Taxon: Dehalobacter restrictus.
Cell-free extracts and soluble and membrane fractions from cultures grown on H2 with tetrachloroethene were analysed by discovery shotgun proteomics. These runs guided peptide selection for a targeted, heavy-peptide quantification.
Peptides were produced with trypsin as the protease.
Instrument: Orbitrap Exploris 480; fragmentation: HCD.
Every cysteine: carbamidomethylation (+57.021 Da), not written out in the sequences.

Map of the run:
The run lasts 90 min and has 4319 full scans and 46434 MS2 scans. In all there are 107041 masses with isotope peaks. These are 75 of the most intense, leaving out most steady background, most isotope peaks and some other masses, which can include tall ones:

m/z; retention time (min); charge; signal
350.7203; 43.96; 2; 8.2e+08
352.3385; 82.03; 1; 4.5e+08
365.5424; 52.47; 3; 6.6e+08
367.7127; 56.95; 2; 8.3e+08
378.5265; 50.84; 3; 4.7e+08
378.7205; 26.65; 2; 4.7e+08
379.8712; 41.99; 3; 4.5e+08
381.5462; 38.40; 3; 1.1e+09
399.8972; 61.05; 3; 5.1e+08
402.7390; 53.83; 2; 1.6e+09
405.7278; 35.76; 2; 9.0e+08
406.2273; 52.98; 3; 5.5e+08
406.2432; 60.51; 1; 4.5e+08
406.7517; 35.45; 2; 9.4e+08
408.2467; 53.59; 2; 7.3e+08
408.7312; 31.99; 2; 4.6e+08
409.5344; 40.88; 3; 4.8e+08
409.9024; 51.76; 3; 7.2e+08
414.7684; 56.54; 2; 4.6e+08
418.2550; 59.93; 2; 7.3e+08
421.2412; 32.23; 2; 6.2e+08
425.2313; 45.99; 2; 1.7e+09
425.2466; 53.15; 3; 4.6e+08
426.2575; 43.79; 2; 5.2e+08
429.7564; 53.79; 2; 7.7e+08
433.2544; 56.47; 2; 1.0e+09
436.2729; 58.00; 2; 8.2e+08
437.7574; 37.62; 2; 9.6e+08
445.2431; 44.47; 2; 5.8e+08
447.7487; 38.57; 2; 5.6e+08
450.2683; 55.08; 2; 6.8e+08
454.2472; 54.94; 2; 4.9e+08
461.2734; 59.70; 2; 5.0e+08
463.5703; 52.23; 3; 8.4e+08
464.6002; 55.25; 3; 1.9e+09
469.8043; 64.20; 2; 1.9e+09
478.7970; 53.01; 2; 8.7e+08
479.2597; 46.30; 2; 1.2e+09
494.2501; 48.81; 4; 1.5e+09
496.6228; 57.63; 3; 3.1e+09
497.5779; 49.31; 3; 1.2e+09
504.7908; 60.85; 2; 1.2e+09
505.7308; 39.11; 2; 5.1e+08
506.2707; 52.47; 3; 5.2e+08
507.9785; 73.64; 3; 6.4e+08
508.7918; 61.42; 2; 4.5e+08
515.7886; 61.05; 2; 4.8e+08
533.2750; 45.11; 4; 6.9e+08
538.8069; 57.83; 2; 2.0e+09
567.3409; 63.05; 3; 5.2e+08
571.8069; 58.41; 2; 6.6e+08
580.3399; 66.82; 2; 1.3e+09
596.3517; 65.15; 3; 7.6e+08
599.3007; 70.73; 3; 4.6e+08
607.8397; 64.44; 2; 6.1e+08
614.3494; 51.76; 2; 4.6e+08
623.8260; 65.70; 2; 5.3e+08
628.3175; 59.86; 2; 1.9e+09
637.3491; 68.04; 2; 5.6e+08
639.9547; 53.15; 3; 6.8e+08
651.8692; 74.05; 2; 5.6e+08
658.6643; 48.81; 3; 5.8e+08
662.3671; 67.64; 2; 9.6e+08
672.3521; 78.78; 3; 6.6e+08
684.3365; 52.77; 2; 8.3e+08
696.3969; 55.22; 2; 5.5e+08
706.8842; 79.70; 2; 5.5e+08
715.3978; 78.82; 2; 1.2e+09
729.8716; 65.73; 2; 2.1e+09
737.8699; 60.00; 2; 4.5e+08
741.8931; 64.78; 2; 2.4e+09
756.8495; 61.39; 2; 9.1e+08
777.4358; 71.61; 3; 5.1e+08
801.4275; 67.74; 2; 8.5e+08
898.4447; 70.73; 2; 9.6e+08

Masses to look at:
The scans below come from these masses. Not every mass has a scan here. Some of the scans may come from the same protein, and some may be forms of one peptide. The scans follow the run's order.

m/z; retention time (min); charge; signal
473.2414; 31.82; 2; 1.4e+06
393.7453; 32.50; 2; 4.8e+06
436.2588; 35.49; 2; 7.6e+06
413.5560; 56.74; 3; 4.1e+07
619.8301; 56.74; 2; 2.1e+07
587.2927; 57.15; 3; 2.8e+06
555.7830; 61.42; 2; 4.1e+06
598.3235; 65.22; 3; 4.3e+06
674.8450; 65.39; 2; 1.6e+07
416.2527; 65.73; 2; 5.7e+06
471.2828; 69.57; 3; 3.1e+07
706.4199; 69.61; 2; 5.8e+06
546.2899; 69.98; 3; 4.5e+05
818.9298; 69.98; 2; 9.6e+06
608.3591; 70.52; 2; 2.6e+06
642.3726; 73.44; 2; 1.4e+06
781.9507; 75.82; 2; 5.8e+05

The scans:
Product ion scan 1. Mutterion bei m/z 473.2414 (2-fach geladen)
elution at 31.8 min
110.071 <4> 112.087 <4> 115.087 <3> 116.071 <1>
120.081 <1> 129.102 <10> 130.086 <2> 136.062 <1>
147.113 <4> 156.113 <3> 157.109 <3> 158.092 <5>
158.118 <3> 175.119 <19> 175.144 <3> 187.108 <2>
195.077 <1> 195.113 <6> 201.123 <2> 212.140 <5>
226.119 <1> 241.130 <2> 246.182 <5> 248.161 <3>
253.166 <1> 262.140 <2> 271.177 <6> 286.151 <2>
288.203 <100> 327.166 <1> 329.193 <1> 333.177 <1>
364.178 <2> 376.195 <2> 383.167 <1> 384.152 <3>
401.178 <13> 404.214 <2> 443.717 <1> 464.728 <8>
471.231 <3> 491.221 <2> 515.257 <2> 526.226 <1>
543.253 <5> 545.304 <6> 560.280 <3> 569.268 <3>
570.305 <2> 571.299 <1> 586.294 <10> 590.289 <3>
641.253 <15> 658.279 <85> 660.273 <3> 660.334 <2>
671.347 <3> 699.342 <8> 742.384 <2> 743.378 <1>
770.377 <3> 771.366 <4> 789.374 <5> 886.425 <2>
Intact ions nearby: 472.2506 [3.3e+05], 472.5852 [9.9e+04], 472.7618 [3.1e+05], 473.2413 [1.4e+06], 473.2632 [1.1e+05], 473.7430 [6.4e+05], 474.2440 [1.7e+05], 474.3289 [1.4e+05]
Rank 1: REDAADLR
Probability correct: 0.99
Ion assignments:
110.071 <4> [unassigned] 112.087 <4> [immonium R-NH3] 115.087 <3> [unassigned] 116.071 <1> [unassigned]
120.081 <1> [unassigned] 129.102 <10> [unassigned] 130.086 <2> [unassigned] 136.062 <1> [unassigned]
147.113 <4> [unassigned] 156.113 <3> [unassigned] 157.109 <3> [y(1)-H2O] 158.092 <5> [y(1)-NH3]
158.118 <3> [unassigned] 175.119 <19> [y(1)] 175.144 <3> [unassigned] 187.108 <2> [unassigned]
195.077 <1> [unassigned] 195.113 <6> [unassigned] 201.123 <2> [unassigned] 212.140 <5> [unassigned]
226.119 <1> [unassigned] 241.130 <2> [unassigned] 246.182 <5> [unassigned] 248.161 <3> [unassigned]
253.166 <1> [unassigned] 262.140 <2> [unassigned] 271.177 <6> [y(2)-NH3] 286.151 <2> [b(2)]
288.203 <100> [y(2)] 327.166 <1> [unassigned] 329.193 <1> [unassigned] 333.177 <1> [unassigned]
364.178 <2> [unassigned] 376.195 <2> [unassigned] 383.167 <1> [b(3)-H2O] 384.152 <3> [b(3)-NH3]
401.178 <13> [b(3)] 404.214 <2> [unassigned] 443.717 <1> [unassigned] 464.728 <8> [precursor-NH3++]
471.231 <3> [unassigned] 491.221 <2> [unassigned] 515.257 <2> [a(5)] 526.226 <1> [b(5)-NH3]
543.253 <5> [b(5)] 545.304 <6> [y(5)] 560.280 <3> [unassigned] 569.268 <3> [unassigned]
570.305 <2> [unassigned] 571.299 <1> [unassigned] 586.294 <10> [unassigned] 590.289 <3> [unassigned]
641.253 <15> [b(6)-NH3] 658.279 <85> [b(6)] 660.273 <3> [unassigned] 660.334 <2> [y(6)]
671.347 <3> [unassigned] 699.342 <8> [unassigned] 742.384 <2> [unassigned] 743.378 <1> [unassigned]
770.377 <3> [unassigned] 771.366 <4> [b(7)] 789.374 <5> [y(7)] 886.425 <2> [unassigned]

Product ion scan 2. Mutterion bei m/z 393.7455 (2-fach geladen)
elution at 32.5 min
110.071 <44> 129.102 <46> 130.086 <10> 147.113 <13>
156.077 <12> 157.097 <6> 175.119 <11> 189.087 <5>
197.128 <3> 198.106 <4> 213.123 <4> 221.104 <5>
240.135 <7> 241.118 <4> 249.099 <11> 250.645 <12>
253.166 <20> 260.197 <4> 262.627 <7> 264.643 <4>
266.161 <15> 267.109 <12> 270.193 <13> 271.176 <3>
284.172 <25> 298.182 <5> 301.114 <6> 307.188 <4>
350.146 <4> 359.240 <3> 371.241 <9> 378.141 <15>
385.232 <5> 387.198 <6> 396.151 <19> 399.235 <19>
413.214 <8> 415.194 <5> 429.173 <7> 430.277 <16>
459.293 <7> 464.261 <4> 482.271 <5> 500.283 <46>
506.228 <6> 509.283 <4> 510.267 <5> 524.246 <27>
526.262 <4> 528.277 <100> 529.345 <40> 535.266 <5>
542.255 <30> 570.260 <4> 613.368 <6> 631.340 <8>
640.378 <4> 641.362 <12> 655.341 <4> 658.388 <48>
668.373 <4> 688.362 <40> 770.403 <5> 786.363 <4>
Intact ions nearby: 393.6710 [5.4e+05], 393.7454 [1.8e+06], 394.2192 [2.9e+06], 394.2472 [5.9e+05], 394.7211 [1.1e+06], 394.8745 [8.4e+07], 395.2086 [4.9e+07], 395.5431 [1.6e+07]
Rank 1: KEVAALR
Probability correct: 0.99
Ion assignments:
110.071 <44> [unassigned] 129.102 <46> [unassigned] 130.086 <10> [unassigned] 147.113 <13> [unassigned]
156.077 <12> [unassigned] 157.097 <6> [unassigned] 175.119 <11> [y(1)] 189.087 <5> [unassigned]
197.128 <3> [unassigned] 198.106 <4> [unassigned] 213.123 <4> [unassigned] 221.104 <5> [unassigned]
240.135 <7> [b(2)-H2O] 241.118 <4> [b(2)-NH3] 249.099 <11> [unassigned] 250.645 <12> [unassigned]
253.166 <20> [unassigned] 260.197 <4> [unassigned] 262.627 <7> [unassigned] 264.643 <4> [unassigned]
266.161 <15> [unassigned] 267.109 <12> [unassigned] 270.193 <13> [y(2)-H2O] 271.176 <3> [y(2)-NH3]
284.172 <25> [unassigned] 298.182 <5> [unassigned] 301.114 <6> [unassigned] 307.188 <4> [unassigned]
350.146 <4> [unassigned] 359.240 <3> [y(3)] 371.241 <9> [unassigned] 378.141 <15> [unassigned]
385.232 <5> [precursor-NH3++] 387.198 <6> [unassigned] 396.151 <19> [unassigned] 399.235 <19> [unassigned]
413.214 <8> [unassigned] 415.194 <5> [unassigned] 429.173 <7> [unassigned] 430.277 <16> [y(4)]
459.293 <7> [unassigned] 464.261 <4> [unassigned] 482.271 <5> [unassigned] 500.283 <46> [unassigned]
506.228 <6> [unassigned] 509.283 <4> [unassigned] 510.267 <5> [unassigned] 524.246 <27> [unassigned]
526.262 <4> [unassigned] 528.277 <100> [unassigned] 529.345 <40> [y(5)] 535.266 <5> [unassigned]
542.255 <30> [unassigned] 570.260 <4> [unassigned] 613.368 <6> [unassigned] 631.340 <8> [unassigned]
640.378 <4> [y(6)-H2O] 641.362 <12> [y(6)-NH3] 655.341 <4> [unassigned] 658.388 <48> [y(6)]
668.373 <4> [unassigned] 688.362 <40> [unassigned] 770.403 <5> [unassigned] 786.363 <4> [unassigned]

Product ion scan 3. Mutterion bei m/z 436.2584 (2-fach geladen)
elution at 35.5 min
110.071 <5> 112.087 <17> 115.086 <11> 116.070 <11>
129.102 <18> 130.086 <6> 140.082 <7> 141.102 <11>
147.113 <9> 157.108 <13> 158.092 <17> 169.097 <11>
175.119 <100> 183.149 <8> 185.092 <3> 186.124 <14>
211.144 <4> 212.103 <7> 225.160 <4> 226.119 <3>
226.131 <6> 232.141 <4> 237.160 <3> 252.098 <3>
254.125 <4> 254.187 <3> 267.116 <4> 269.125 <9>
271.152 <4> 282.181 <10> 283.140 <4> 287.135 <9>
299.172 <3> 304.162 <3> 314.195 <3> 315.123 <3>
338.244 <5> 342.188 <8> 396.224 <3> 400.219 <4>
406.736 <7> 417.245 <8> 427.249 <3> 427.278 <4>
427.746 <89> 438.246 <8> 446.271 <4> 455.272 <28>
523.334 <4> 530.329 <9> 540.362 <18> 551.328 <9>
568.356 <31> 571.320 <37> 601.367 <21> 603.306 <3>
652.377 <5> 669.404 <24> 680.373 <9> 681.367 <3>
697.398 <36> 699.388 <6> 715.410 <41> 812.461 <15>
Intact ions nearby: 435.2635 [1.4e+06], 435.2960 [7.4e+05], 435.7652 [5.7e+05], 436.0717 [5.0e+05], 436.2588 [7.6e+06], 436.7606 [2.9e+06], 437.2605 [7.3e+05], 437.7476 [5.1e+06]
Rank 1: RNALIER
Probability correct: 0.99
Ion assignments:
110.071 <5> [unassigned] 112.087 <17> [immonium R-NH3] 115.086 <11> [unassigned] 116.070 <11> [unassigned]
129.102 <18> [unassigned] 130.086 <6> [unassigned] 140.082 <7> [unassigned] 141.102 <11> [unassigned]
147.113 <9> [unassigned] 157.108 <13> [y(1)-H2O] 158.092 <17> [y(1)-NH3] 169.097 <11> [unassigned]
175.119 <100> [y(1)] 183.149 <8> [unassigned] 185.092 <3> [unassigned] 186.124 <14> [unassigned]
211.144 <4> [unassigned] 212.103 <7> [unassigned] 225.160 <4> [unassigned] 226.119 <3> [unassigned]
226.131 <6> [unassigned] 232.141 <4> [unassigned] 237.160 <3> [unassigned] 252.098 <3> [unassigned]
254.125 <4> [b(2)-NH3] 254.187 <3> [unassigned] 267.116 <4> [unassigned] 269.125 <9> [unassigned]
271.152 <4> [b(2)] 282.181 <10> [unassigned] 283.140 <4> [unassigned] 287.135 <9> [y(2)-NH3]
299.172 <3> [int. NAL] 304.162 <3> [y(2)] 314.195 <3> [a(3)] 315.123 <3> [unassigned]
338.244 <5> [unassigned] 342.188 <8> [b(3)] 396.224 <3> [unassigned] 400.219 <4> [y(3)-NH3]
406.736 <7> [unassigned] 417.245 <8> [y(3)] 427.249 <3> [precursor-H2O++] 427.278 <4> [a(4)]
427.746 <89> [precursor-NH3++] 438.246 <8> [b(4)-NH3] 446.271 <4> [unassigned] 455.272 <28> [b(4)]
523.334 <4> [unassigned] 530.329 <9> [y(4)] 540.362 <18> [a(5)] 551.328 <9> [b(5)-NH3]
568.356 <31> [b(5)] 571.320 <37> [unassigned] 601.367 <21> [y(5)] 603.306 <3> [unassigned]
652.377 <5> [unassigned] 669.404 <24> [a(6)] 680.373 <9> [b(6)-NH3] 681.367 <3> [unassigned]
697.398 <36> [b(6)] 699.388 <6> [unassigned] 715.410 <41> [y(6)] 812.461 <15> [unassigned]

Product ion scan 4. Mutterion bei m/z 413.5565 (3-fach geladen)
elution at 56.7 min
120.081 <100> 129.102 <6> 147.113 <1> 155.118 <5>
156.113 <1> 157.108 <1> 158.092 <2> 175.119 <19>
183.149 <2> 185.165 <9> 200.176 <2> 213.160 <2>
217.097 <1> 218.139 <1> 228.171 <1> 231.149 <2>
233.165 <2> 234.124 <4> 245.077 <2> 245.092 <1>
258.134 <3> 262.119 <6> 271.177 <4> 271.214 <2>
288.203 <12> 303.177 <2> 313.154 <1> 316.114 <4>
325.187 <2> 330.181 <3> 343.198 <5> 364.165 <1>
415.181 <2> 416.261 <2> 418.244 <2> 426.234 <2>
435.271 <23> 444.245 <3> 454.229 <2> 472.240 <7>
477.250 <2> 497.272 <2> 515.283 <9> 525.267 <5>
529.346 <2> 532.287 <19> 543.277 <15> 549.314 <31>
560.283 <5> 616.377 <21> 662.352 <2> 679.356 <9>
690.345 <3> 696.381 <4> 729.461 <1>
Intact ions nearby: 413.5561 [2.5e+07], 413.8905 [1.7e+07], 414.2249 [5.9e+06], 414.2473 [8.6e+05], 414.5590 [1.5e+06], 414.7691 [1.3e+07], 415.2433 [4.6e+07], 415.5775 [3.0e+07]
Rank 1: KVDEAFNFIR
Probability correct: 0.99
Ion assignments:
120.081 <100> [immonium F] 129.102 <6> [unassigned] 147.113 <1> [unassigned] 155.118 <5> [unassigned]
156.113 <1> [unassigned] 157.108 <1> [y(1)-H2O] 158.092 <2> [y(1)-NH3] 175.119 <19> [y(1)]
183.149 <2> [unassigned] 185.165 <9> [unassigned] 200.176 <2> [a(2)] 213.160 <2> [unassigned]
217.097 <1> [unassigned] 218.139 <1> [y(3)++] 228.171 <1> [b(2)] 231.149 <2> [unassigned]
233.165 <2> [unassigned] 234.124 <4> [int. FN-CO] 245.077 <2> [int. DE] 245.092 <1> [unassigned]
258.134 <3> [unassigned] 262.119 <6> [int. FN] 271.177 <4> [y(2)-NH3] 271.214 <2> [unassigned]
288.203 <12> [y(2)] 303.177 <2> [unassigned] 313.154 <1> [unassigned] 316.114 <4> [int. DEA]
325.187 <2> [b(3)-H2O] 330.181 <3> [unassigned] 343.198 <5> [b(3)] 364.165 <1> [unassigned]
415.181 <2> [int. VDEA] 416.261 <2> [unassigned] 418.244 <2> [y(3)-NH3] 426.234 <2> [unassigned]
435.271 <23> [y(3)] 444.245 <3> [a(4)] 454.229 <2> [b(4)-H2O] 472.240 <7> [b(4)]
477.250 <2> [unassigned] 497.272 <2> [unassigned] 515.283 <9> [a(5)] 525.267 <5> [b(5)-H2O]
529.346 <2> [unassigned] 532.287 <19> [y(4)-NH3] 543.277 <15> [b(5)] 549.314 <31> [y(4)]
560.283 <5> [unassigned] 616.377 <21> [unassigned] 662.352 <2> [a(6)] 679.356 <9> [y(5)-NH3]
690.345 <3> [b(6)] 696.381 <4> [y(5)] 729.461 <1> [unassigned]

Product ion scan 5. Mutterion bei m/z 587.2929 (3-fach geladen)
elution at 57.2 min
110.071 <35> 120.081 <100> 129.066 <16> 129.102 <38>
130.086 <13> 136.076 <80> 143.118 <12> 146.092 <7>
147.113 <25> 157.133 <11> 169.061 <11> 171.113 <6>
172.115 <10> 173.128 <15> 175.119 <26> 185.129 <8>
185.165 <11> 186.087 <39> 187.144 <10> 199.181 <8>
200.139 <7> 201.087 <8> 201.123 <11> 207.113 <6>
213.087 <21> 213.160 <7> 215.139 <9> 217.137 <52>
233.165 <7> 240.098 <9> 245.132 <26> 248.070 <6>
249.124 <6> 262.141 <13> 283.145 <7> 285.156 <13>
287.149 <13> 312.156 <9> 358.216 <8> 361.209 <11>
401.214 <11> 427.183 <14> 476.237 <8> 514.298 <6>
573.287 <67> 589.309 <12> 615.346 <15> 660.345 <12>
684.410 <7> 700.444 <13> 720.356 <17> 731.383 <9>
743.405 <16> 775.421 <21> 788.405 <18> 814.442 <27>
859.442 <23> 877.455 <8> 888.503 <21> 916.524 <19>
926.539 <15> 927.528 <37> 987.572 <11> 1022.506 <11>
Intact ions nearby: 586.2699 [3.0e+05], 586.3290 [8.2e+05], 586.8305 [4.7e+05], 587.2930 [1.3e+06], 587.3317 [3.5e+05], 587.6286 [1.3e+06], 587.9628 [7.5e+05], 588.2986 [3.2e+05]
Rank 1: EQLVHAAGAYFPDVDK
Probability correct: 0.90
Ion assignments:
110.071 <35> [immonium H] 120.081 <100> [immonium F] 129.066 <16> [int. AG] 129.102 <38> [y(1)-H2O]
130.086 <13> [y(1)-NH3] 136.076 <80> [immonium Y] 143.118 <12> [unassigned] 146.092 <7> [unassigned]
147.113 <25> [y(1)] 157.133 <11> [unassigned] 169.061 <11> [unassigned] 171.113 <6> [unassigned]
172.115 <10> [unassigned] 173.128 <15> [unassigned] 175.119 <26> [unassigned] 185.129 <8> [unassigned]
185.165 <11> [int. LV-CO] 186.087 <39> [unassigned] 187.144 <10> [unassigned] 199.181 <8> [unassigned]
200.139 <7> [unassigned] 201.087 <8> [unassigned] 201.123 <11> [unassigned] 207.113 <6> [unassigned]
213.087 <21> [int. PD] 213.160 <7> [int. LV] 215.139 <9> [unassigned] 217.137 <52> [unassigned]
233.165 <7> [unassigned] 240.098 <9> [b(2)-H2O] 245.132 <26> [unassigned] 248.070 <6> [unassigned]
249.124 <6> [unassigned] 262.141 <13> [y(2)] 283.145 <7> [unassigned] 285.156 <13> [unassigned]
287.149 <13> [y(5)++] 312.156 <9> [int. PDV] 358.216 <8> [unassigned] 361.209 <11> [y(3)]
401.214 <11> [unassigned] 427.183 <14> [int. PDVD] 476.237 <8> [y(4)] 514.298 <6> [unassigned]
573.287 <67> [y(5)] 589.309 <12> [b(5)-H2O] 615.346 <15> [unassigned] 660.345 <12> [b(6)-H2O]
684.410 <7> [unassigned] 700.444 <13> [unassigned] 720.356 <17> [y(6)] 731.383 <9> [b(7)-H2O]
743.405 <16> [unassigned] 775.421 <21> [unassigned] 788.405 <18> [b(8)-H2O] 814.442 <27> [unassigned]
859.442 <23> [b(9)-H2O] 877.455 <8> [b(9)] 888.503 <21> [unassigned] 916.524 <19> [unassigned]
926.539 <15> [unassigned] 927.528 <37> [unassigned] 987.572 <11> [unassigned] 1022.506 <11> [b(10)-H2O]
Probable second peptide in the scan: MILAQTLPER [z=2] - y(1) 175.119, b(2) 245.132, b(3) 358.216, y(3) 401.214, y(4) 514.298, y(5) 615.346, y(6) 743.405, y(7) 814.442, y(8) 927.528

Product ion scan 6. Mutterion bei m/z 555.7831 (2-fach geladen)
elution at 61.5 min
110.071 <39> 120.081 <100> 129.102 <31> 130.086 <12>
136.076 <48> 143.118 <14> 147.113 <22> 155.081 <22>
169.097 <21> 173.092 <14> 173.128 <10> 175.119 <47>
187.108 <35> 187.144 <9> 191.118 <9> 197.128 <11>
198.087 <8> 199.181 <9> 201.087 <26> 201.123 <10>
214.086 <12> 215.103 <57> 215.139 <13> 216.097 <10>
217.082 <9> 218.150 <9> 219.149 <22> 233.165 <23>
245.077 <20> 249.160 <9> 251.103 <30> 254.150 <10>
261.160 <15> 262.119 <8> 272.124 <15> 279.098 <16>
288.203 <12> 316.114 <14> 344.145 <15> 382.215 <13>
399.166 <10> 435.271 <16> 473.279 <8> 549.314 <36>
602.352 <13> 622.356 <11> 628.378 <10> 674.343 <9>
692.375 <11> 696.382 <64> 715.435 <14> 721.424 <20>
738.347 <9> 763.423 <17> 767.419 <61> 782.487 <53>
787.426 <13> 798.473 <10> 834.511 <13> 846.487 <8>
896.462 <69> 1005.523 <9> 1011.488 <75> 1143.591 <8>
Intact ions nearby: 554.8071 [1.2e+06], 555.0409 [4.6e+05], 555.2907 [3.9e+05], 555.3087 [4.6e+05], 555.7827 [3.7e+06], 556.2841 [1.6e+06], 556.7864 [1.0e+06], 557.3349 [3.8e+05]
Relative to scan 4, this peptide measures about 128.10 Da lighter. Recurring here: scan 4's y(1), y(2), y(3), y(4) and y(5). Shifted by that mass: that scan's b(3) to 215.103 (b(2) here), b(4) to 344.145 (b(3) here).
Rank 1: VDEAFNFIR
Probability correct: 0.99
Ion assignments:
110.071 <39> [unassigned] 120.081 <100> [immonium F] 129.102 <31> [unassigned] 130.086 <12> [unassigned]
136.076 <48> [unassigned] 143.118 <14> [unassigned] 147.113 <22> [unassigned] 155.081 <22> [unassigned]
169.097 <21> [unassigned] 173.092 <14> [int. EA-CO] 173.128 <10> [unassigned] 175.119 <47> [y(1)]
187.108 <35> [a(2)] 187.144 <9> [unassigned] 191.118 <9> [unassigned] 197.128 <11> [unassigned]
198.087 <8> [unassigned] 199.181 <9> [unassigned] 201.087 <26> [int. EA] 201.123 <10> [unassigned]
214.086 <12> [unassigned] 215.103 <57> [b(2)] 215.139 <13> [unassigned] 216.097 <10> [unassigned]
217.082 <9> [int. DE-CO] 218.150 <9> [unassigned] 219.149 <22> [unassigned] 233.165 <23> [int. FI-CO]
245.077 <20> [int. DE] 249.160 <9> [unassigned] 251.103 <30> [unassigned] 254.150 <10> [unassigned]
261.160 <15> [int. FI] 262.119 <8> [int. FN] 272.124 <15> [unassigned] 279.098 <16> [unassigned]
288.203 <12> [y(2)] 316.114 <14> [int. DEA] 344.145 <15> [b(3)] 382.215 <13> [unassigned]
399.166 <10> [unassigned] 435.271 <16> [y(3)] 473.279 <8> [unassigned] 549.314 <36> [y(4)]
602.352 <13> [unassigned] 622.356 <11> [unassigned] 628.378 <10> [unassigned] 674.343 <9> [unassigned]
692.375 <11> [unassigned] 696.382 <64> [y(5)] 715.435 <14> [unassigned] 721.424 <20> [unassigned]
738.347 <9> [unassigned] 763.423 <17> [unassigned] 767.419 <61> [y(6)] 782.487 <53> [unassigned]
787.426 <13> [unassigned] 798.473 <10> [unassigned] 834.511 <13> [unassigned] 846.487 <8> [unassigned]
896.462 <69> [y(7)] 1005.523 <9> [unassigned] 1011.488 <75> [y(8)] 1143.591 <8> [unassigned]

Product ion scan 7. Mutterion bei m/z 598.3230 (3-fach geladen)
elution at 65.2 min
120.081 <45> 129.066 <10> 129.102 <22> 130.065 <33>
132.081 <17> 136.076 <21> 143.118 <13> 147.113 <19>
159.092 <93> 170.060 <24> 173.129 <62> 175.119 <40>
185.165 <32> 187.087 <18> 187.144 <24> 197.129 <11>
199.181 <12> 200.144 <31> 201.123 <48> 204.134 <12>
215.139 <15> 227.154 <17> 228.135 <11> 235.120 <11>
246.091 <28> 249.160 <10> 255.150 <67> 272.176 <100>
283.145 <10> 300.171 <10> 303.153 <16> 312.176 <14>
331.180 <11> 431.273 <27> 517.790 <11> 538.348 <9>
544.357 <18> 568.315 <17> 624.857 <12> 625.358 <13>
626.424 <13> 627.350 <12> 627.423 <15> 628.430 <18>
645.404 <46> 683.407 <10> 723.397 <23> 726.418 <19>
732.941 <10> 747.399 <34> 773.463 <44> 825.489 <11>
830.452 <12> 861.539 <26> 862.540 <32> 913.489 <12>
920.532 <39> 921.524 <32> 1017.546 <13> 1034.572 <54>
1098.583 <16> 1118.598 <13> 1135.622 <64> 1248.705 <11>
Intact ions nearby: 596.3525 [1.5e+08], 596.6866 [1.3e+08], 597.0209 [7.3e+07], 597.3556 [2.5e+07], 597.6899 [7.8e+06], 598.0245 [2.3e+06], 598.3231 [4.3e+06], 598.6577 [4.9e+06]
Rank 1: WLGGMLTNFQTIQKR
Probability correct: 0.99
Ion assignments:
120.081 <45> [immonium F] 129.066 <10> [unassigned] 129.102 <22> [unassigned] 130.065 <33> [unassigned]
132.081 <17> [unassigned] 136.076 <21> [unassigned] 143.118 <13> [unassigned] 147.113 <19> [unassigned]
159.092 <93> [immonium W] 170.060 <24> [unassigned] 173.129 <62> [unassigned] 175.119 <40> [y(1)]
185.165 <32> [unassigned] 187.087 <18> [unassigned] 187.144 <24> [int. LT-CO] 197.129 <11> [int. LT-H2O]
199.181 <12> [unassigned] 200.144 <31> [unassigned] 201.123 <48> [unassigned] 204.134 <12> [unassigned]
215.139 <15> [int. LT] 227.154 <17> [unassigned] 228.135 <11> [int. LGG] 235.120 <11> [unassigned]
246.091 <28> [int. GGM] 249.160 <10> [unassigned] 255.150 <67> [unassigned] 272.176 <100> [a(2)]
283.145 <10> [unassigned] 300.171 <10> [b(2)] 303.153 <16> [unassigned] 312.176 <14> [unassigned]
331.180 <11> [unassigned] 431.273 <27> [y(3)] 517.790 <11> [y(8)++] 538.348 <9> [unassigned]
544.357 <18> [y(4)] 568.315 <17> [y(9)++] 624.857 <12> [y(10)++] 625.358 <13> [y(10)++ isotope]
626.424 <13> [unassigned] 627.350 <12> [unassigned] 627.423 <15> [unassigned] 628.430 <18> [unassigned]
645.404 <46> [y(5)] 683.407 <10> [unassigned] 723.397 <23> [unassigned] 726.418 <19> [unassigned]
732.941 <10> [unassigned] 747.399 <34> [y(13)++] 773.463 <44> [y(6)] 825.489 <11> [unassigned]
830.452 <12> [unassigned] 861.539 <26> [unassigned] 862.540 <32> [unassigned] 913.489 <12> [unassigned]
920.532 <39> [y(7)] 921.524 <32> [unassigned] 1017.546 <13> [y(8)-NH3] 1034.572 <54> [y(8)]
1098.583 <16> [unassigned] 1118.598 <13> [y(9)-NH3] 1135.622 <64> [y(9)] 1248.705 <11> [y(10)]

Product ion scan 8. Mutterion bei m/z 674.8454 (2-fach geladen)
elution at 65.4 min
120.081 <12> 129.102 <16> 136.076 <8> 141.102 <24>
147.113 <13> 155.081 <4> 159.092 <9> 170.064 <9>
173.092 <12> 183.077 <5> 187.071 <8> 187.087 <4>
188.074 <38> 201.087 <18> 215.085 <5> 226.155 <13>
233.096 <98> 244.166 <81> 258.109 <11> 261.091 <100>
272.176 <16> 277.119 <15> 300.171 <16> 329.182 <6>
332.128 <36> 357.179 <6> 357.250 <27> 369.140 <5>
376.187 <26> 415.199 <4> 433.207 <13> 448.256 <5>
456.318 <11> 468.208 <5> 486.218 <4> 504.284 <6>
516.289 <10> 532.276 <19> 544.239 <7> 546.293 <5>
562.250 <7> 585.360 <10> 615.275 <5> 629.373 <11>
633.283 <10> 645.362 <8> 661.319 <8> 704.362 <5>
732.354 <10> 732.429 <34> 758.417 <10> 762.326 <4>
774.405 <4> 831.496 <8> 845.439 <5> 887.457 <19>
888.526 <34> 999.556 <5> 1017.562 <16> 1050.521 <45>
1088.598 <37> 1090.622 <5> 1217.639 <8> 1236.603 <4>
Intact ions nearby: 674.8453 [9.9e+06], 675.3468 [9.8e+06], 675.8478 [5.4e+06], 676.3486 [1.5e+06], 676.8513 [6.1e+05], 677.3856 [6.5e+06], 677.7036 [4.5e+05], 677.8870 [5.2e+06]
Rank 1: MEAEGVFEVLPK
Probability correct: 0.99
Ion assignments:
120.081 <12> [immonium F] 129.102 <16> [y(1)-H2O] 136.076 <8> [unassigned] 141.102 <24> [unassigned]
147.113 <13> [y(1)] 155.081 <4> [unassigned] 159.092 <9> [unassigned] 170.064 <9> [unassigned]
173.092 <12> [int. EA-CO] 183.077 <5> [int. EA-H2O] 187.071 <8> [int. EG] 187.087 <4> [unassigned]
188.074 <38> [unassigned] 201.087 <18> [int. EA] 215.085 <5> [unassigned] 226.155 <13> [y(2)-H2O]
233.096 <98> [a(2)] 244.166 <81> [y(2)] 258.109 <11> [int. AEG] 261.091 <100> [b(2)]
272.176 <16> [unassigned] 277.119 <15> [int. FE] 300.171 <16> [unassigned] 329.182 <6> [unassigned]
332.128 <36> [b(3)] 357.179 <6> [int. AEGV] 357.250 <27> [y(3)] 369.140 <5> [unassigned]
376.187 <26> [int. VFE] 415.199 <4> [unassigned] 433.207 <13> [int. EGVF] 448.256 <5> [unassigned]
456.318 <11> [y(4)] 468.208 <5> [unassigned] 486.218 <4> [unassigned] 504.284 <6> [unassigned]
516.289 <10> [unassigned] 532.276 <19> [unassigned] 544.239 <7> [unassigned] 546.293 <5> [unassigned]
562.250 <7> [unassigned] 585.360 <10> [y(5)] 615.275 <5> [unassigned] 629.373 <11> [unassigned]
633.283 <10> [unassigned] 645.362 <8> [unassigned] 661.319 <8> [unassigned] 704.362 <5> [unassigned]
732.354 <10> [unassigned] 732.429 <34> [y(6)] 758.417 <10> [unassigned] 762.326 <4> [unassigned]
774.405 <4> [unassigned] 831.496 <8> [y(7)] 845.439 <5> [unassigned] 887.457 <19> [unassigned]
888.526 <34> [y(8)] 999.556 <5> [y(9)-H2O] 1017.562 <16> [y(9)] 1050.521 <45> [unassigned]
1088.598 <37> [y(10)] 1090.622 <5> [unassigned] 1217.639 <8> [y(11)] 1236.603 <4> [unassigned]

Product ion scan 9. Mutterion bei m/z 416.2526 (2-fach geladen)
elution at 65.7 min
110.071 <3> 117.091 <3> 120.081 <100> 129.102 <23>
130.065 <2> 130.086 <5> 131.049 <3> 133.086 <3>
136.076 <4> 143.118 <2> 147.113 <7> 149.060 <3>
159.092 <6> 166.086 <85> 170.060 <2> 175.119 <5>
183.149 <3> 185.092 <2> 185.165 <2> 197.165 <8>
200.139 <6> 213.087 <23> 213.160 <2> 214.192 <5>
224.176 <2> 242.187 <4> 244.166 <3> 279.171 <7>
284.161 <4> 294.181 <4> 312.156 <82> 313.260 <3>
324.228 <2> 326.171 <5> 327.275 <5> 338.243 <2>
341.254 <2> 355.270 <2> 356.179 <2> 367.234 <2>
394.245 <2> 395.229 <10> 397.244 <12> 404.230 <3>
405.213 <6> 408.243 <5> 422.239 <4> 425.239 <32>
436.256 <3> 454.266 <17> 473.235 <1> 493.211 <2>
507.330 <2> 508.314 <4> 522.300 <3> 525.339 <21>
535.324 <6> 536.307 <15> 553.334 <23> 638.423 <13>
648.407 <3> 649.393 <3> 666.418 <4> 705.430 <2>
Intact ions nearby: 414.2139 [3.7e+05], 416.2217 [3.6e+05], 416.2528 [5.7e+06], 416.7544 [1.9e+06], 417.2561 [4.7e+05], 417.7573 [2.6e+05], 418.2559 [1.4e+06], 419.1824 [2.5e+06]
Rank 1: KLPDVLF
Probability correct: 0.90
Ion assignments:
110.071 <3> [unassigned] 117.091 <3> [unassigned] 120.081 <100> [immonium F] 129.102 <23> [unassigned]
130.065 <2> [unassigned] 130.086 <5> [unassigned] 131.049 <3> [unassigned] 133.086 <3> [unassigned]
136.076 <4> [unassigned] 143.118 <2> [unassigned] 147.113 <7> [unassigned] 149.060 <3> [unassigned]
159.092 <6> [unassigned] 166.086 <85> [y(1)] 170.060 <2> [unassigned] 175.119 <5> [unassigned]
183.149 <3> [unassigned] 185.092 <2> [int. PD-CO] 185.165 <2> [int. VL-CO] 197.165 <8> [unassigned]
200.139 <6> [unassigned] 213.087 <23> [int. PD] 213.160 <2> [int. VL] 214.192 <5> [a(2)]
224.176 <2> [b(2)-H2O] 242.187 <4> [b(2)] 244.166 <3> [unassigned] 279.171 <7> [y(2)]
284.161 <4> [unassigned] 294.181 <4> [unassigned] 312.156 <82> [int. PDV] 313.260 <3> [unassigned]
324.228 <2> [unassigned] 326.171 <5> [int. LPD] 327.275 <5> [unassigned] 338.243 <2> [unassigned]
341.254 <2> [unassigned] 355.270 <2> [unassigned] 356.179 <2> [unassigned] 367.234 <2> [unassigned]
394.245 <2> [unassigned] 395.229 <10> [unassigned] 397.244 <12> [unassigned] 404.230 <3> [unassigned]
405.213 <6> [unassigned] 408.243 <5> [unassigned] 422.239 <4> [unassigned] 425.239 <32> [int. LPDV]
436.256 <3> [b(4)-H2O] 454.266 <17> [b(4)] 473.235 <1> [unassigned] 493.211 <2> [unassigned]
507.330 <2> [unassigned] 508.314 <4> [unassigned] 522.300 <3> [unassigned] 525.339 <21> [a(5)]
535.324 <6> [b(5)-H2O] 536.307 <15> [b(5)-NH3] 553.334 <23> [b(5)] 638.423 <13> [a(6)]
648.407 <3> [b(6)-H2O] 649.393 <3> [b(6)-NH3] 666.418 <4> [b(6)] 705.430 <2> [unassigned]

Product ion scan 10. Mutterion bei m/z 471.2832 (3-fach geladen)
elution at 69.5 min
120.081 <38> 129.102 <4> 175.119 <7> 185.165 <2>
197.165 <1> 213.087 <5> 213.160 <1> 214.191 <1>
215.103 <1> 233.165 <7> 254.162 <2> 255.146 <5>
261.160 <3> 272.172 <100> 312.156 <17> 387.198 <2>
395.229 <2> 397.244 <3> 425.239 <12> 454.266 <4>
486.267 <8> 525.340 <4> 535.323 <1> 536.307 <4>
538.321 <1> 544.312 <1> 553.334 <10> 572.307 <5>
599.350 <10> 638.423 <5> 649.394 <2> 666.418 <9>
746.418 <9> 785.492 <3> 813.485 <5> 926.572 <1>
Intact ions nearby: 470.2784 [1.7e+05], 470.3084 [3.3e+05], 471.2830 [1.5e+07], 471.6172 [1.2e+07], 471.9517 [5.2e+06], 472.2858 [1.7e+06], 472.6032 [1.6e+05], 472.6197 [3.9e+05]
Compared with scan 9, this peptide measures about 580.34 Da heavier. The peaks in common include scan 9's b(4), b(5) and b(6). Shifted by that mass: scan 9's y(1) to 746.418 (y(6) here).
Rank 1: KLPDVLFIVDPR
Probability correct: 0.99
Ion assignments:
120.081 <38> [immonium F] 129.102 <4> [unassigned] 175.119 <7> [y(1)] 185.165 <2> [int. VL-CO]
197.165 <1> [unassigned] 213.087 <5> [int. PD] 213.160 <1> [int. VL] 214.191 <1> [a(2)]
215.103 <1> [int. DV] 233.165 <7> [int. LF-CO] 254.162 <2> [y(2)-H2O] 255.146 <5> [y(2)-NH3]
261.160 <3> [int. LF] 272.172 <100> [y(2)] 312.156 <17> [int. PDV] 387.198 <2> [y(3)]
395.229 <2> [unassigned] 397.244 <3> [unassigned] 425.239 <12> [int. LPDV] 454.266 <4> [b(4)]
486.267 <8> [y(4)] 525.340 <4> [a(5)] 535.323 <1> [b(5)-H2O] 536.307 <4> [b(5)-NH3]
538.321 <1> [unassigned] 544.312 <1> [unassigned] 553.334 <10> [b(5)] 572.307 <5> [int. PDVLF]
599.350 <10> [y(5)] 638.423 <5> [a(6)] 649.394 <2> [b(6)-NH3] 666.418 <9> [b(6)]
746.418 <9> [y(6)] 785.492 <3> [a(7)] 813.485 <5> [b(7)] 926.572 <1> [b(8)]

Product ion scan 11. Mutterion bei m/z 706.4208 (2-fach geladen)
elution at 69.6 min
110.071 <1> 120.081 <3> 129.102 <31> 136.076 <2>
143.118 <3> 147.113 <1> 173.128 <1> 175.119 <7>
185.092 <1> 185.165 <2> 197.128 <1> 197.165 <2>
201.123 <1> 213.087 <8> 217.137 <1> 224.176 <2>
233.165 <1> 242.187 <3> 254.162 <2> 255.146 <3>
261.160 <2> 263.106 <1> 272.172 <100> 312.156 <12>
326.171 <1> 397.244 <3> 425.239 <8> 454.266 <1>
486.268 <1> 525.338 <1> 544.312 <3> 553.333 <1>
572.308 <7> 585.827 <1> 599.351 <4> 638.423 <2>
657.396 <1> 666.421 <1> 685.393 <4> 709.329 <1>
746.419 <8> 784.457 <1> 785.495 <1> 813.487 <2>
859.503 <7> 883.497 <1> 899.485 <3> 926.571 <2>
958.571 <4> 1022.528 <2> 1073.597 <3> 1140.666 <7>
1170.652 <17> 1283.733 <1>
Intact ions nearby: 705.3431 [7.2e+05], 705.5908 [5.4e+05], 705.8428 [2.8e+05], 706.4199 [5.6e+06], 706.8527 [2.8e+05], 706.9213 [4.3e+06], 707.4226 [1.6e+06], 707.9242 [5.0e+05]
Same neutral mass as scan 10, at another charge and at about the same time. Recurring here: that scan's b(6), b(7), b(8), y(1), y(2), y(4), y(5) and y(6).
Rank 1: KLPDVLFIVDPR
Probability correct: 0.99
Ion assignments:
110.071 <1> [unassigned] 120.081 <3> [immonium F] 129.102 <31> [unassigned] 136.076 <2> [unassigned]
143.118 <3> [unassigned] 147.113 <1> [unassigned] 173.128 <1> [unassigned] 175.119 <7> [y(1)]
185.092 <1> [int. PD-CO] 185.165 <2> [unassigned] 197.128 <1> [unassigned] 197.165 <2> [unassigned]
201.123 <1> [unassigned] 213.087 <8> [int. PD] 217.137 <1> [unassigned] 224.176 <2> [b(2)-H2O]
233.165 <1> [int. LF-CO] 242.187 <3> [b(2)] 254.162 <2> [y(2)-H2O] 255.146 <3> [y(2)-NH3]
261.160 <2> [int. LF] 263.106 <1> [unassigned] 272.172 <100> [y(2)] 312.156 <12> [int. PDV]
326.171 <1> [int. LPD] 397.244 <3> [unassigned] 425.239 <8> [int. LPDV] 454.266 <1> [b(4)]
486.268 <1> [y(4)] 525.338 <1> [a(5)] 544.312 <3> [unassigned] 553.333 <1> [b(5)]
572.308 <7> [int. PDVLF] 585.827 <1> [y(10)++] 599.351 <4> [y(5)] 638.423 <2> [a(6)]
657.396 <1> [unassigned] 666.421 <1> [b(6)] 685.393 <4> [int. PDVLFI] 709.329 <1> [unassigned]
746.419 <8> [y(6)] 784.457 <1> [unassigned] 785.495 <1> [a(7)] 813.487 <2> [b(7)]
859.503 <7> [y(7)] 883.497 <1> [unassigned] 899.485 <3> [unassigned] 926.571 <2> [b(8)]
958.571 <4> [y(8)] 1022.528 <2> [unassigned] 1073.597 <3> [y(9)] 1140.666 <7> [b(10)]
1170.652 <17> [y(10)] 1283.733 <1> [y(11)]

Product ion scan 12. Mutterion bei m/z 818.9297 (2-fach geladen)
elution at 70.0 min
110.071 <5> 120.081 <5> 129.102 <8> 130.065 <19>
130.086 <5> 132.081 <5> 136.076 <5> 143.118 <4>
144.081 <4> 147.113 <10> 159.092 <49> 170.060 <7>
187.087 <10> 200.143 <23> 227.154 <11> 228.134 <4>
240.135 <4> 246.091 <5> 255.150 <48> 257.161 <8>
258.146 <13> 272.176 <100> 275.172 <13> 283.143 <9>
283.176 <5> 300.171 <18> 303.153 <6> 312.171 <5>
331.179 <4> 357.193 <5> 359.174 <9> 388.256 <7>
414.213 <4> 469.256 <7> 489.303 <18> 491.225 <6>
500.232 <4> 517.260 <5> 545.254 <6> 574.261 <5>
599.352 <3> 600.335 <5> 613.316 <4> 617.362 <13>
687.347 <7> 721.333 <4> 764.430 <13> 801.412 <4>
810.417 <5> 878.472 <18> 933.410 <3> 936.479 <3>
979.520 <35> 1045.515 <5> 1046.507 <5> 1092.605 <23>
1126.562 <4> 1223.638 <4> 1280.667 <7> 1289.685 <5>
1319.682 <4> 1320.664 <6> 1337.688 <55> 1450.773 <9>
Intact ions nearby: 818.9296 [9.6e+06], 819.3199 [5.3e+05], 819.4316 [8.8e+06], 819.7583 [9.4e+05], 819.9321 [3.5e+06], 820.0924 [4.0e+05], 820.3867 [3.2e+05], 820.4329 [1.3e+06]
Compared with scan 7, the neutral mass is about 156.10 Da lighter. Shared peaks include that scan's b(2). Shifted by that mass: that scan's y(3) to 275.172 (y(2) here), y(4) to 388.256 (y(3) here), y(5) to 489.303 (y(4) here), y(6) to 617.362 (y(5) here), y(7) to 764.430 (y(6) here).
Rank 1: WLGGMLTNFQTIQK
Probability correct: 0.99
Ion assignments:
110.071 <5> [unassigned] 120.081 <5> [immonium F] 129.102 <8> [y(1)-H2O] 130.065 <19> [unassigned]
130.086 <5> [y(1)-NH3] 132.081 <5> [unassigned] 136.076 <5> [unassigned] 143.118 <4> [unassigned]
144.081 <4> [unassigned] 147.113 <10> [y(1)] 159.092 <49> [immonium W] 170.060 <7> [unassigned]
187.087 <10> [unassigned] 200.143 <23> [unassigned] 227.154 <11> [unassigned] 228.134 <4> [int. LGG]
240.135 <4> [unassigned] 246.091 <5> [int. GGM] 255.150 <48> [unassigned] 257.161 <8> [y(2)-H2O]
258.146 <13> [y(2)-NH3] 272.176 <100> [a(2)] 275.172 <13> [y(2)] 283.143 <9> [unassigned]
283.176 <5> [unassigned] 300.171 <18> [b(2)] 303.153 <6> [unassigned] 312.171 <5> [unassigned]
331.179 <4> [unassigned] 357.193 <5> [b(3)] 359.174 <9> [int. LGGM] 388.256 <7> [y(3)]
414.213 <4> [b(4)] 469.256 <7> [unassigned] 489.303 <18> [y(4)] 491.225 <6> [int. TNFQ]
500.232 <4> [unassigned] 517.260 <5> [a(5)] 545.254 <6> [b(5)] 574.261 <5> [unassigned]
599.352 <3> [y(5)-H2O] 600.335 <5> [y(5)-NH3] 613.316 <4> [unassigned] 617.362 <13> [y(5)]
687.347 <7> [unassigned] 721.333 <4> [unassigned] 764.430 <13> [y(6)] 801.412 <4> [unassigned]
810.417 <5> [precursor-NH3++] 878.472 <18> [y(7)] 933.410 <3> [unassigned] 936.479 <3> [unassigned]
979.520 <35> [y(8)] 1045.515 <5> [unassigned] 1046.507 <5> [unassigned] 1092.605 <23> [y(9)]
1126.562 <4> [unassigned] 1223.638 <4> [y(10)] 1280.667 <7> [y(11)] 1289.685 <5> [unassigned]
1319.682 <4> [y(12)-H2O] 1320.664 <6> [y(12)-NH3] 1337.688 <55> [y(12)] 1450.773 <9> [y(13)]

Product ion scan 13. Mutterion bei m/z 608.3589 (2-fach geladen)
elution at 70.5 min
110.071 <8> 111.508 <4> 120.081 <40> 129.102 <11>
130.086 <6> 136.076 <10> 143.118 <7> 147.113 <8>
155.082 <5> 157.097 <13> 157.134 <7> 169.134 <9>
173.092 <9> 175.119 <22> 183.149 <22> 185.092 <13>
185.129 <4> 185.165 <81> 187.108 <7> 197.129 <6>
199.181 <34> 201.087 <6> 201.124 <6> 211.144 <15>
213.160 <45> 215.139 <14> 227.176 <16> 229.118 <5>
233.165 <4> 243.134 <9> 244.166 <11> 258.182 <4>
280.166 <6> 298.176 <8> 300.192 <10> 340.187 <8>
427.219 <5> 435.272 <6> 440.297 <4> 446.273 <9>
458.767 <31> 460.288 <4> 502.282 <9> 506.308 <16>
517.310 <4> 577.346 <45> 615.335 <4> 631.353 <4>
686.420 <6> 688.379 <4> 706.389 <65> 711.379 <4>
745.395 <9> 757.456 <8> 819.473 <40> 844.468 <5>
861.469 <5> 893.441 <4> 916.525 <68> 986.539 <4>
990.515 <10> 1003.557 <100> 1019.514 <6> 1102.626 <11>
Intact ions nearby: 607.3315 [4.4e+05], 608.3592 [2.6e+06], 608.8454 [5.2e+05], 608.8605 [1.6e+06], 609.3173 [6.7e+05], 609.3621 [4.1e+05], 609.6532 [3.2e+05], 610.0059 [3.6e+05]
Rank 1: IVSPLEAAFLR
Probability correct: 0.99
Ion assignments:
110.071 <8> [unassigned] 111.508 <4> [unassigned] 120.081 <40> [immonium F] 129.102 <11> [unassigned]
130.086 <6> [unassigned] 136.076 <10> [unassigned] 143.118 <7> [unassigned] 147.113 <8> [unassigned]
155.082 <5> [unassigned] 157.097 <13> [int. SP-CO] 157.134 <7> [unassigned] 169.134 <9> [unassigned]
173.092 <9> [int. EA-CO] 175.119 <22> [y(1)] 183.149 <22> [int. PL-CO] 185.092 <13> [int. SP]
185.129 <4> [unassigned] 185.165 <81> [a(2)] 187.108 <7> [int. VS] 197.129 <6> [unassigned]
199.181 <34> [unassigned] 201.087 <6> [int. EA] 201.124 <6> [unassigned] 211.144 <15> [int. PL]
213.160 <45> [b(2)] 215.139 <14> [int. LE-CO] 227.176 <16> [unassigned] 229.118 <5> [unassigned]
233.165 <4> [unassigned] 243.134 <9> [int. LE] 244.166 <11> [unassigned] 258.182 <4> [unassigned]
280.166 <6> [int. SPL-H2O] 298.176 <8> [int. SPL] 300.192 <10> [b(3)] 340.187 <8> [int. PLE]
427.219 <5> [int. SPLE] 435.272 <6> [y(3)] 440.297 <4> [unassigned] 446.273 <9> [unassigned]
458.767 <31> [y(8)++] 460.288 <4> [unassigned] 502.282 <9> [y(9)++] 506.308 <16> [y(4)]
517.310 <4> [unassigned] 577.346 <45> [y(5)] 615.335 <4> [unassigned] 631.353 <4> [unassigned]
686.420 <6> [unassigned] 688.379 <4> [y(6)-H2O] 706.389 <65> [y(6)] 711.379 <4> [unassigned]
745.395 <9> [unassigned] 757.456 <8> [unassigned] 819.473 <40> [y(7)] 844.468 <5> [unassigned]
861.469 <5> [unassigned] 893.441 <4> [unassigned] 916.525 <68> [y(8)] 986.539 <4> [y(9)-NH3]
990.515 <10> [unassigned] 1003.557 <100> [y(9)] 1019.514 <6> [unassigned] 1102.626 <11> [y(10)]

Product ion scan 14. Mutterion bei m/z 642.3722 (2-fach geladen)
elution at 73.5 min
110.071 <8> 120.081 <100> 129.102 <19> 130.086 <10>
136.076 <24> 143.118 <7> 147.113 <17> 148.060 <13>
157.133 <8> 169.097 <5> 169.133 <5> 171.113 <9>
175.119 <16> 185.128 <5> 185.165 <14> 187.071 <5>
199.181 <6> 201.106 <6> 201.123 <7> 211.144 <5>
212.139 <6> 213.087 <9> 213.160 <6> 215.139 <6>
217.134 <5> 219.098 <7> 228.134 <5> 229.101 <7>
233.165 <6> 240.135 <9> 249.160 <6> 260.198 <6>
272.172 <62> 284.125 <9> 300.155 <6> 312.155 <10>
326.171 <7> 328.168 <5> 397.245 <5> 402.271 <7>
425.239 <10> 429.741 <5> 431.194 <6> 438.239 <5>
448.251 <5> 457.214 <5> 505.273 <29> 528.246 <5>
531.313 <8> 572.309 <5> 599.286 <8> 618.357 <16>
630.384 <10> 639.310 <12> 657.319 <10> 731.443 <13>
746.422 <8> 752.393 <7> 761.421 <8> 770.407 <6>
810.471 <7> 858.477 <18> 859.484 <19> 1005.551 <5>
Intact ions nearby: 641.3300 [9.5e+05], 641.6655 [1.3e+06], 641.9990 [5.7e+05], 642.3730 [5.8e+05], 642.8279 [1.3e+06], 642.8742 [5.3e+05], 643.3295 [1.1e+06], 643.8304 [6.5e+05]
Relative to scan 11, the neutral mass is about 128.10 Da lighter. The peaks in common include scan 11's y(1), y(2) and y(6). Moved by the same mass: that scan's b(4) to 326.171 (b(3) here), b(5) to 425.239 (b(4) here).
Rank 1: LPDVLFIVDPR
Probability correct: 0.75
Ion assignments:
110.071 <8> [unassigned] 120.081 <100> [immonium F] 129.102 <19> [unassigned] 130.086 <10> [unassigned]
136.076 <24> [unassigned] 143.118 <7> [unassigned] 147.113 <17> [unassigned] 148.060 <13> [unassigned]
157.133 <8> [unassigned] 169.097 <5> [unassigned] 169.133 <5> [unassigned] 171.113 <9> [unassigned]
175.119 <16> [y(1)] 185.128 <5> [unassigned] 185.165 <14> [unassigned] 187.071 <5> [unassigned]
199.181 <6> [unassigned] 201.106 <6> [unassigned] 201.123 <7> [unassigned] 211.144 <5> [b(2)]
212.139 <6> [unassigned] 213.087 <9> [unassigned] 213.160 <6> [unassigned] 215.139 <6> [unassigned]
217.134 <5> [unassigned] 219.098 <7> [unassigned] 228.134 <5> [unassigned] 229.101 <7> [unassigned]
233.165 <6> [unassigned] 240.135 <9> [unassigned] 249.160 <6> [unassigned] 260.198 <6> [unassigned]
272.172 <62> [y(2)] 284.125 <9> [unassigned] 300.155 <6> [unassigned] 312.155 <10> [int. PDV]
326.171 <7> [b(3)] 328.168 <5> [unassigned] 397.245 <5> [a(4)] 402.271 <7> [unassigned]
425.239 <10> [b(4)] 429.741 <5> [unassigned] 431.194 <6> [unassigned] 438.239 <5> [unassigned]
448.251 <5> [unassigned] 457.214 <5> [unassigned] 505.273 <29> [unassigned] 528.246 <5> [unassigned]
531.313 <8> [unassigned] 572.309 <5> [int. PDVLF] 599.286 <8> [unassigned] 618.357 <16> [unassigned]
630.384 <10> [unassigned] 639.310 <12> [unassigned] 657.319 <10> [unassigned] 731.443 <13> [unassigned]
746.422 <8> [y(6)] 752.393 <7> [unassigned] 761.421 <8> [unassigned] 770.407 <6> [unassigned]
810.471 <7> [unassigned] 858.477 <18> [unassigned] 859.484 <19> [unassigned] 1005.551 <5> [unassigned]
Probable second peptide in the scan: LGEGTGAALM(ox)FPMVEAALK [z=3] - y(1) 147.113, b(2) 171.113, y(2) 260.198, b(3) 300.155, y(4) 402.271, y(5) 531.313, y(6) 630.384, b(8) 657.319, y(7) 761.421, b(9) 770.407, y(8) 858.477, y(9) 1005.551

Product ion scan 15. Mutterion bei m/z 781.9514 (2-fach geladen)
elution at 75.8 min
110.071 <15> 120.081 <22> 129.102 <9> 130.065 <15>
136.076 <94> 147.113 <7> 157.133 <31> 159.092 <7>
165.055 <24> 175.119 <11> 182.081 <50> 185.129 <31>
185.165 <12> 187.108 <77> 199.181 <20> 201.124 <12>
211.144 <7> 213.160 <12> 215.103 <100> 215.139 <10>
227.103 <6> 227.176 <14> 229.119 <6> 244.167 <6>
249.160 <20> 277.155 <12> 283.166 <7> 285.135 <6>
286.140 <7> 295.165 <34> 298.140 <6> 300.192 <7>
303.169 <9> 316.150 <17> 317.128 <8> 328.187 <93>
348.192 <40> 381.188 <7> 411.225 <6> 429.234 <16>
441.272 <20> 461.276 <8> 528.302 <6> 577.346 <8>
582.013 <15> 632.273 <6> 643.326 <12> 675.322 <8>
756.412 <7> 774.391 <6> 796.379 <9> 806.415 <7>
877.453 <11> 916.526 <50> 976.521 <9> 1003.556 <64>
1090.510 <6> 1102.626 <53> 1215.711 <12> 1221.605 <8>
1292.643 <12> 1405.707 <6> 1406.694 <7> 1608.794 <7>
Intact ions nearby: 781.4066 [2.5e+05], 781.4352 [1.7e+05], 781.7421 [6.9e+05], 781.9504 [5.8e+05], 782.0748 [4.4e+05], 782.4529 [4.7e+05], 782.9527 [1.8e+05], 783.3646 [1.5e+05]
Against scan 13, this peptide measures about 347.19 Da heavier. Recurring here: scan 13's y(1), y(5), y(8), y(9) and y(10).
Rank 1: ALYIVSPLEAAFLR
Probability correct: 0.99
Ion assignments:
110.071 <15> [unassigned] 120.081 <22> [immonium F] 129.102 <9> [unassigned] 130.065 <15> [unassigned]
136.076 <94> [immonium Y] 147.113 <7> [unassigned] 157.133 <31> [a(2)] 159.092 <7> [unassigned]
165.055 <24> [unassigned] 175.119 <11> [y(1)] 182.081 <50> [unassigned] 185.129 <31> [b(2)]
185.165 <12> [unassigned] 187.108 <77> [unassigned] 199.181 <20> [unassigned] 201.124 <12> [unassigned]
211.144 <7> [unassigned] 213.160 <12> [unassigned] 215.103 <100> [unassigned] 215.139 <10> [unassigned]
227.103 <6> [unassigned] 227.176 <14> [unassigned] 229.119 <6> [unassigned] 244.167 <6> [unassigned]
249.160 <20> [unassigned] 277.155 <12> [unassigned] 283.166 <7> [unassigned] 285.135 <6> [unassigned]
286.140 <7> [unassigned] 295.165 <34> [unassigned] 298.140 <6> [unassigned] 300.192 <7> [int. IVS]
303.169 <9> [unassigned] 316.150 <17> [unassigned] 317.128 <8> [unassigned] 328.187 <93> [unassigned]
348.192 <40> [b(3)] 381.188 <7> [unassigned] 411.225 <6> [int. PLEA] 429.234 <16> [unassigned]
441.272 <20> [unassigned] 461.276 <8> [b(4)] 528.302 <6> [unassigned] 577.346 <8> [y(5)]
582.013 <15> [unassigned] 632.273 <6> [unassigned] 643.326 <12> [unassigned] 675.322 <8> [unassigned]
756.412 <7> [unassigned] 774.391 <6> [unassigned] 796.379 <9> [unassigned] 806.415 <7> [unassigned]
877.453 <11> [unassigned] 916.526 <50> [y(8)] 976.521 <9> [unassigned] 1003.556 <64> [y(9)]
1090.510 <6> [unassigned] 1102.626 <53> [y(10)] 1215.711 <12> [y(11)] 1221.605 <8> [unassigned]
1292.643 <12> [unassigned] 1405.707 <6> [unassigned] 1406.694 <7> [unassigned] 1608.794 <7> [unassigned]

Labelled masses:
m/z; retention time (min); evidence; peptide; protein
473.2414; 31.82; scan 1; REDAADLR; Nuclease SbcCD subunit C (A0A857DGW1)
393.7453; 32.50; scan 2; KEVAALR; rpsB
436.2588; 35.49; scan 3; RNALIER; Nuclease SbcCD subunit C (A0A857DGW1)
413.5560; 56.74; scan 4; KVDEAFNFIR; rpsB
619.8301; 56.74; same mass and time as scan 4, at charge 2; KVDEAFNFIR; rpsB
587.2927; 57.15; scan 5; EQLVHAAGAYFPDVDK; Nuclease SbcCD subunit C (A0A857DGW1)
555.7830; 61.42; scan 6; VDEAFNFIR; rpsB
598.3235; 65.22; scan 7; WLGGMLTNFQTIQKR; rpsB
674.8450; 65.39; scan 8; MEAEGVFEVLPK; rpsB
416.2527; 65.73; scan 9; KLPDVLF; rpsB
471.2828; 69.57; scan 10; KLPDVLFIVDPR; rpsB
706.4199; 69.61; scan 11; KLPDVLFIVDPR; rpsB
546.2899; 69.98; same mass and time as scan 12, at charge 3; WLGGMLTNFQTIQK; rpsB
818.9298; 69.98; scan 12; WLGGMLTNFQTIQK; rpsB
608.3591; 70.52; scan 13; IVSPLEAAFLR; Nuclease SbcCD subunit C (A0A857DGW1)
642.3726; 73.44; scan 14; LPDVLFIVDPR (uncertain); rpsB, if the peptide is right
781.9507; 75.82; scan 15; ALYIVSPLEAAFLR; Nuclease SbcCD subunit C (A0A857DGW1)

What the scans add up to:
- Scans 1, 3, 5, 13 and 15: 5 peptides of Nuclease SbcCD subunit C (GQ588_04975, A0A857DGW1). These scans cover residues 295-301, 318-331, 583-598 and 922-929 of its 1047 residues.
- Scans 2, 4, 6, 7, 8, 9, 10, 11 and 12: 8 peptides of Small ribosomal subunit protein uS2 (rpsB, A0A857DI87). These scans cover residues 49-58, 96-110, 120-138 and 156-167 of its 245 residues. Scan 14 may belong here too.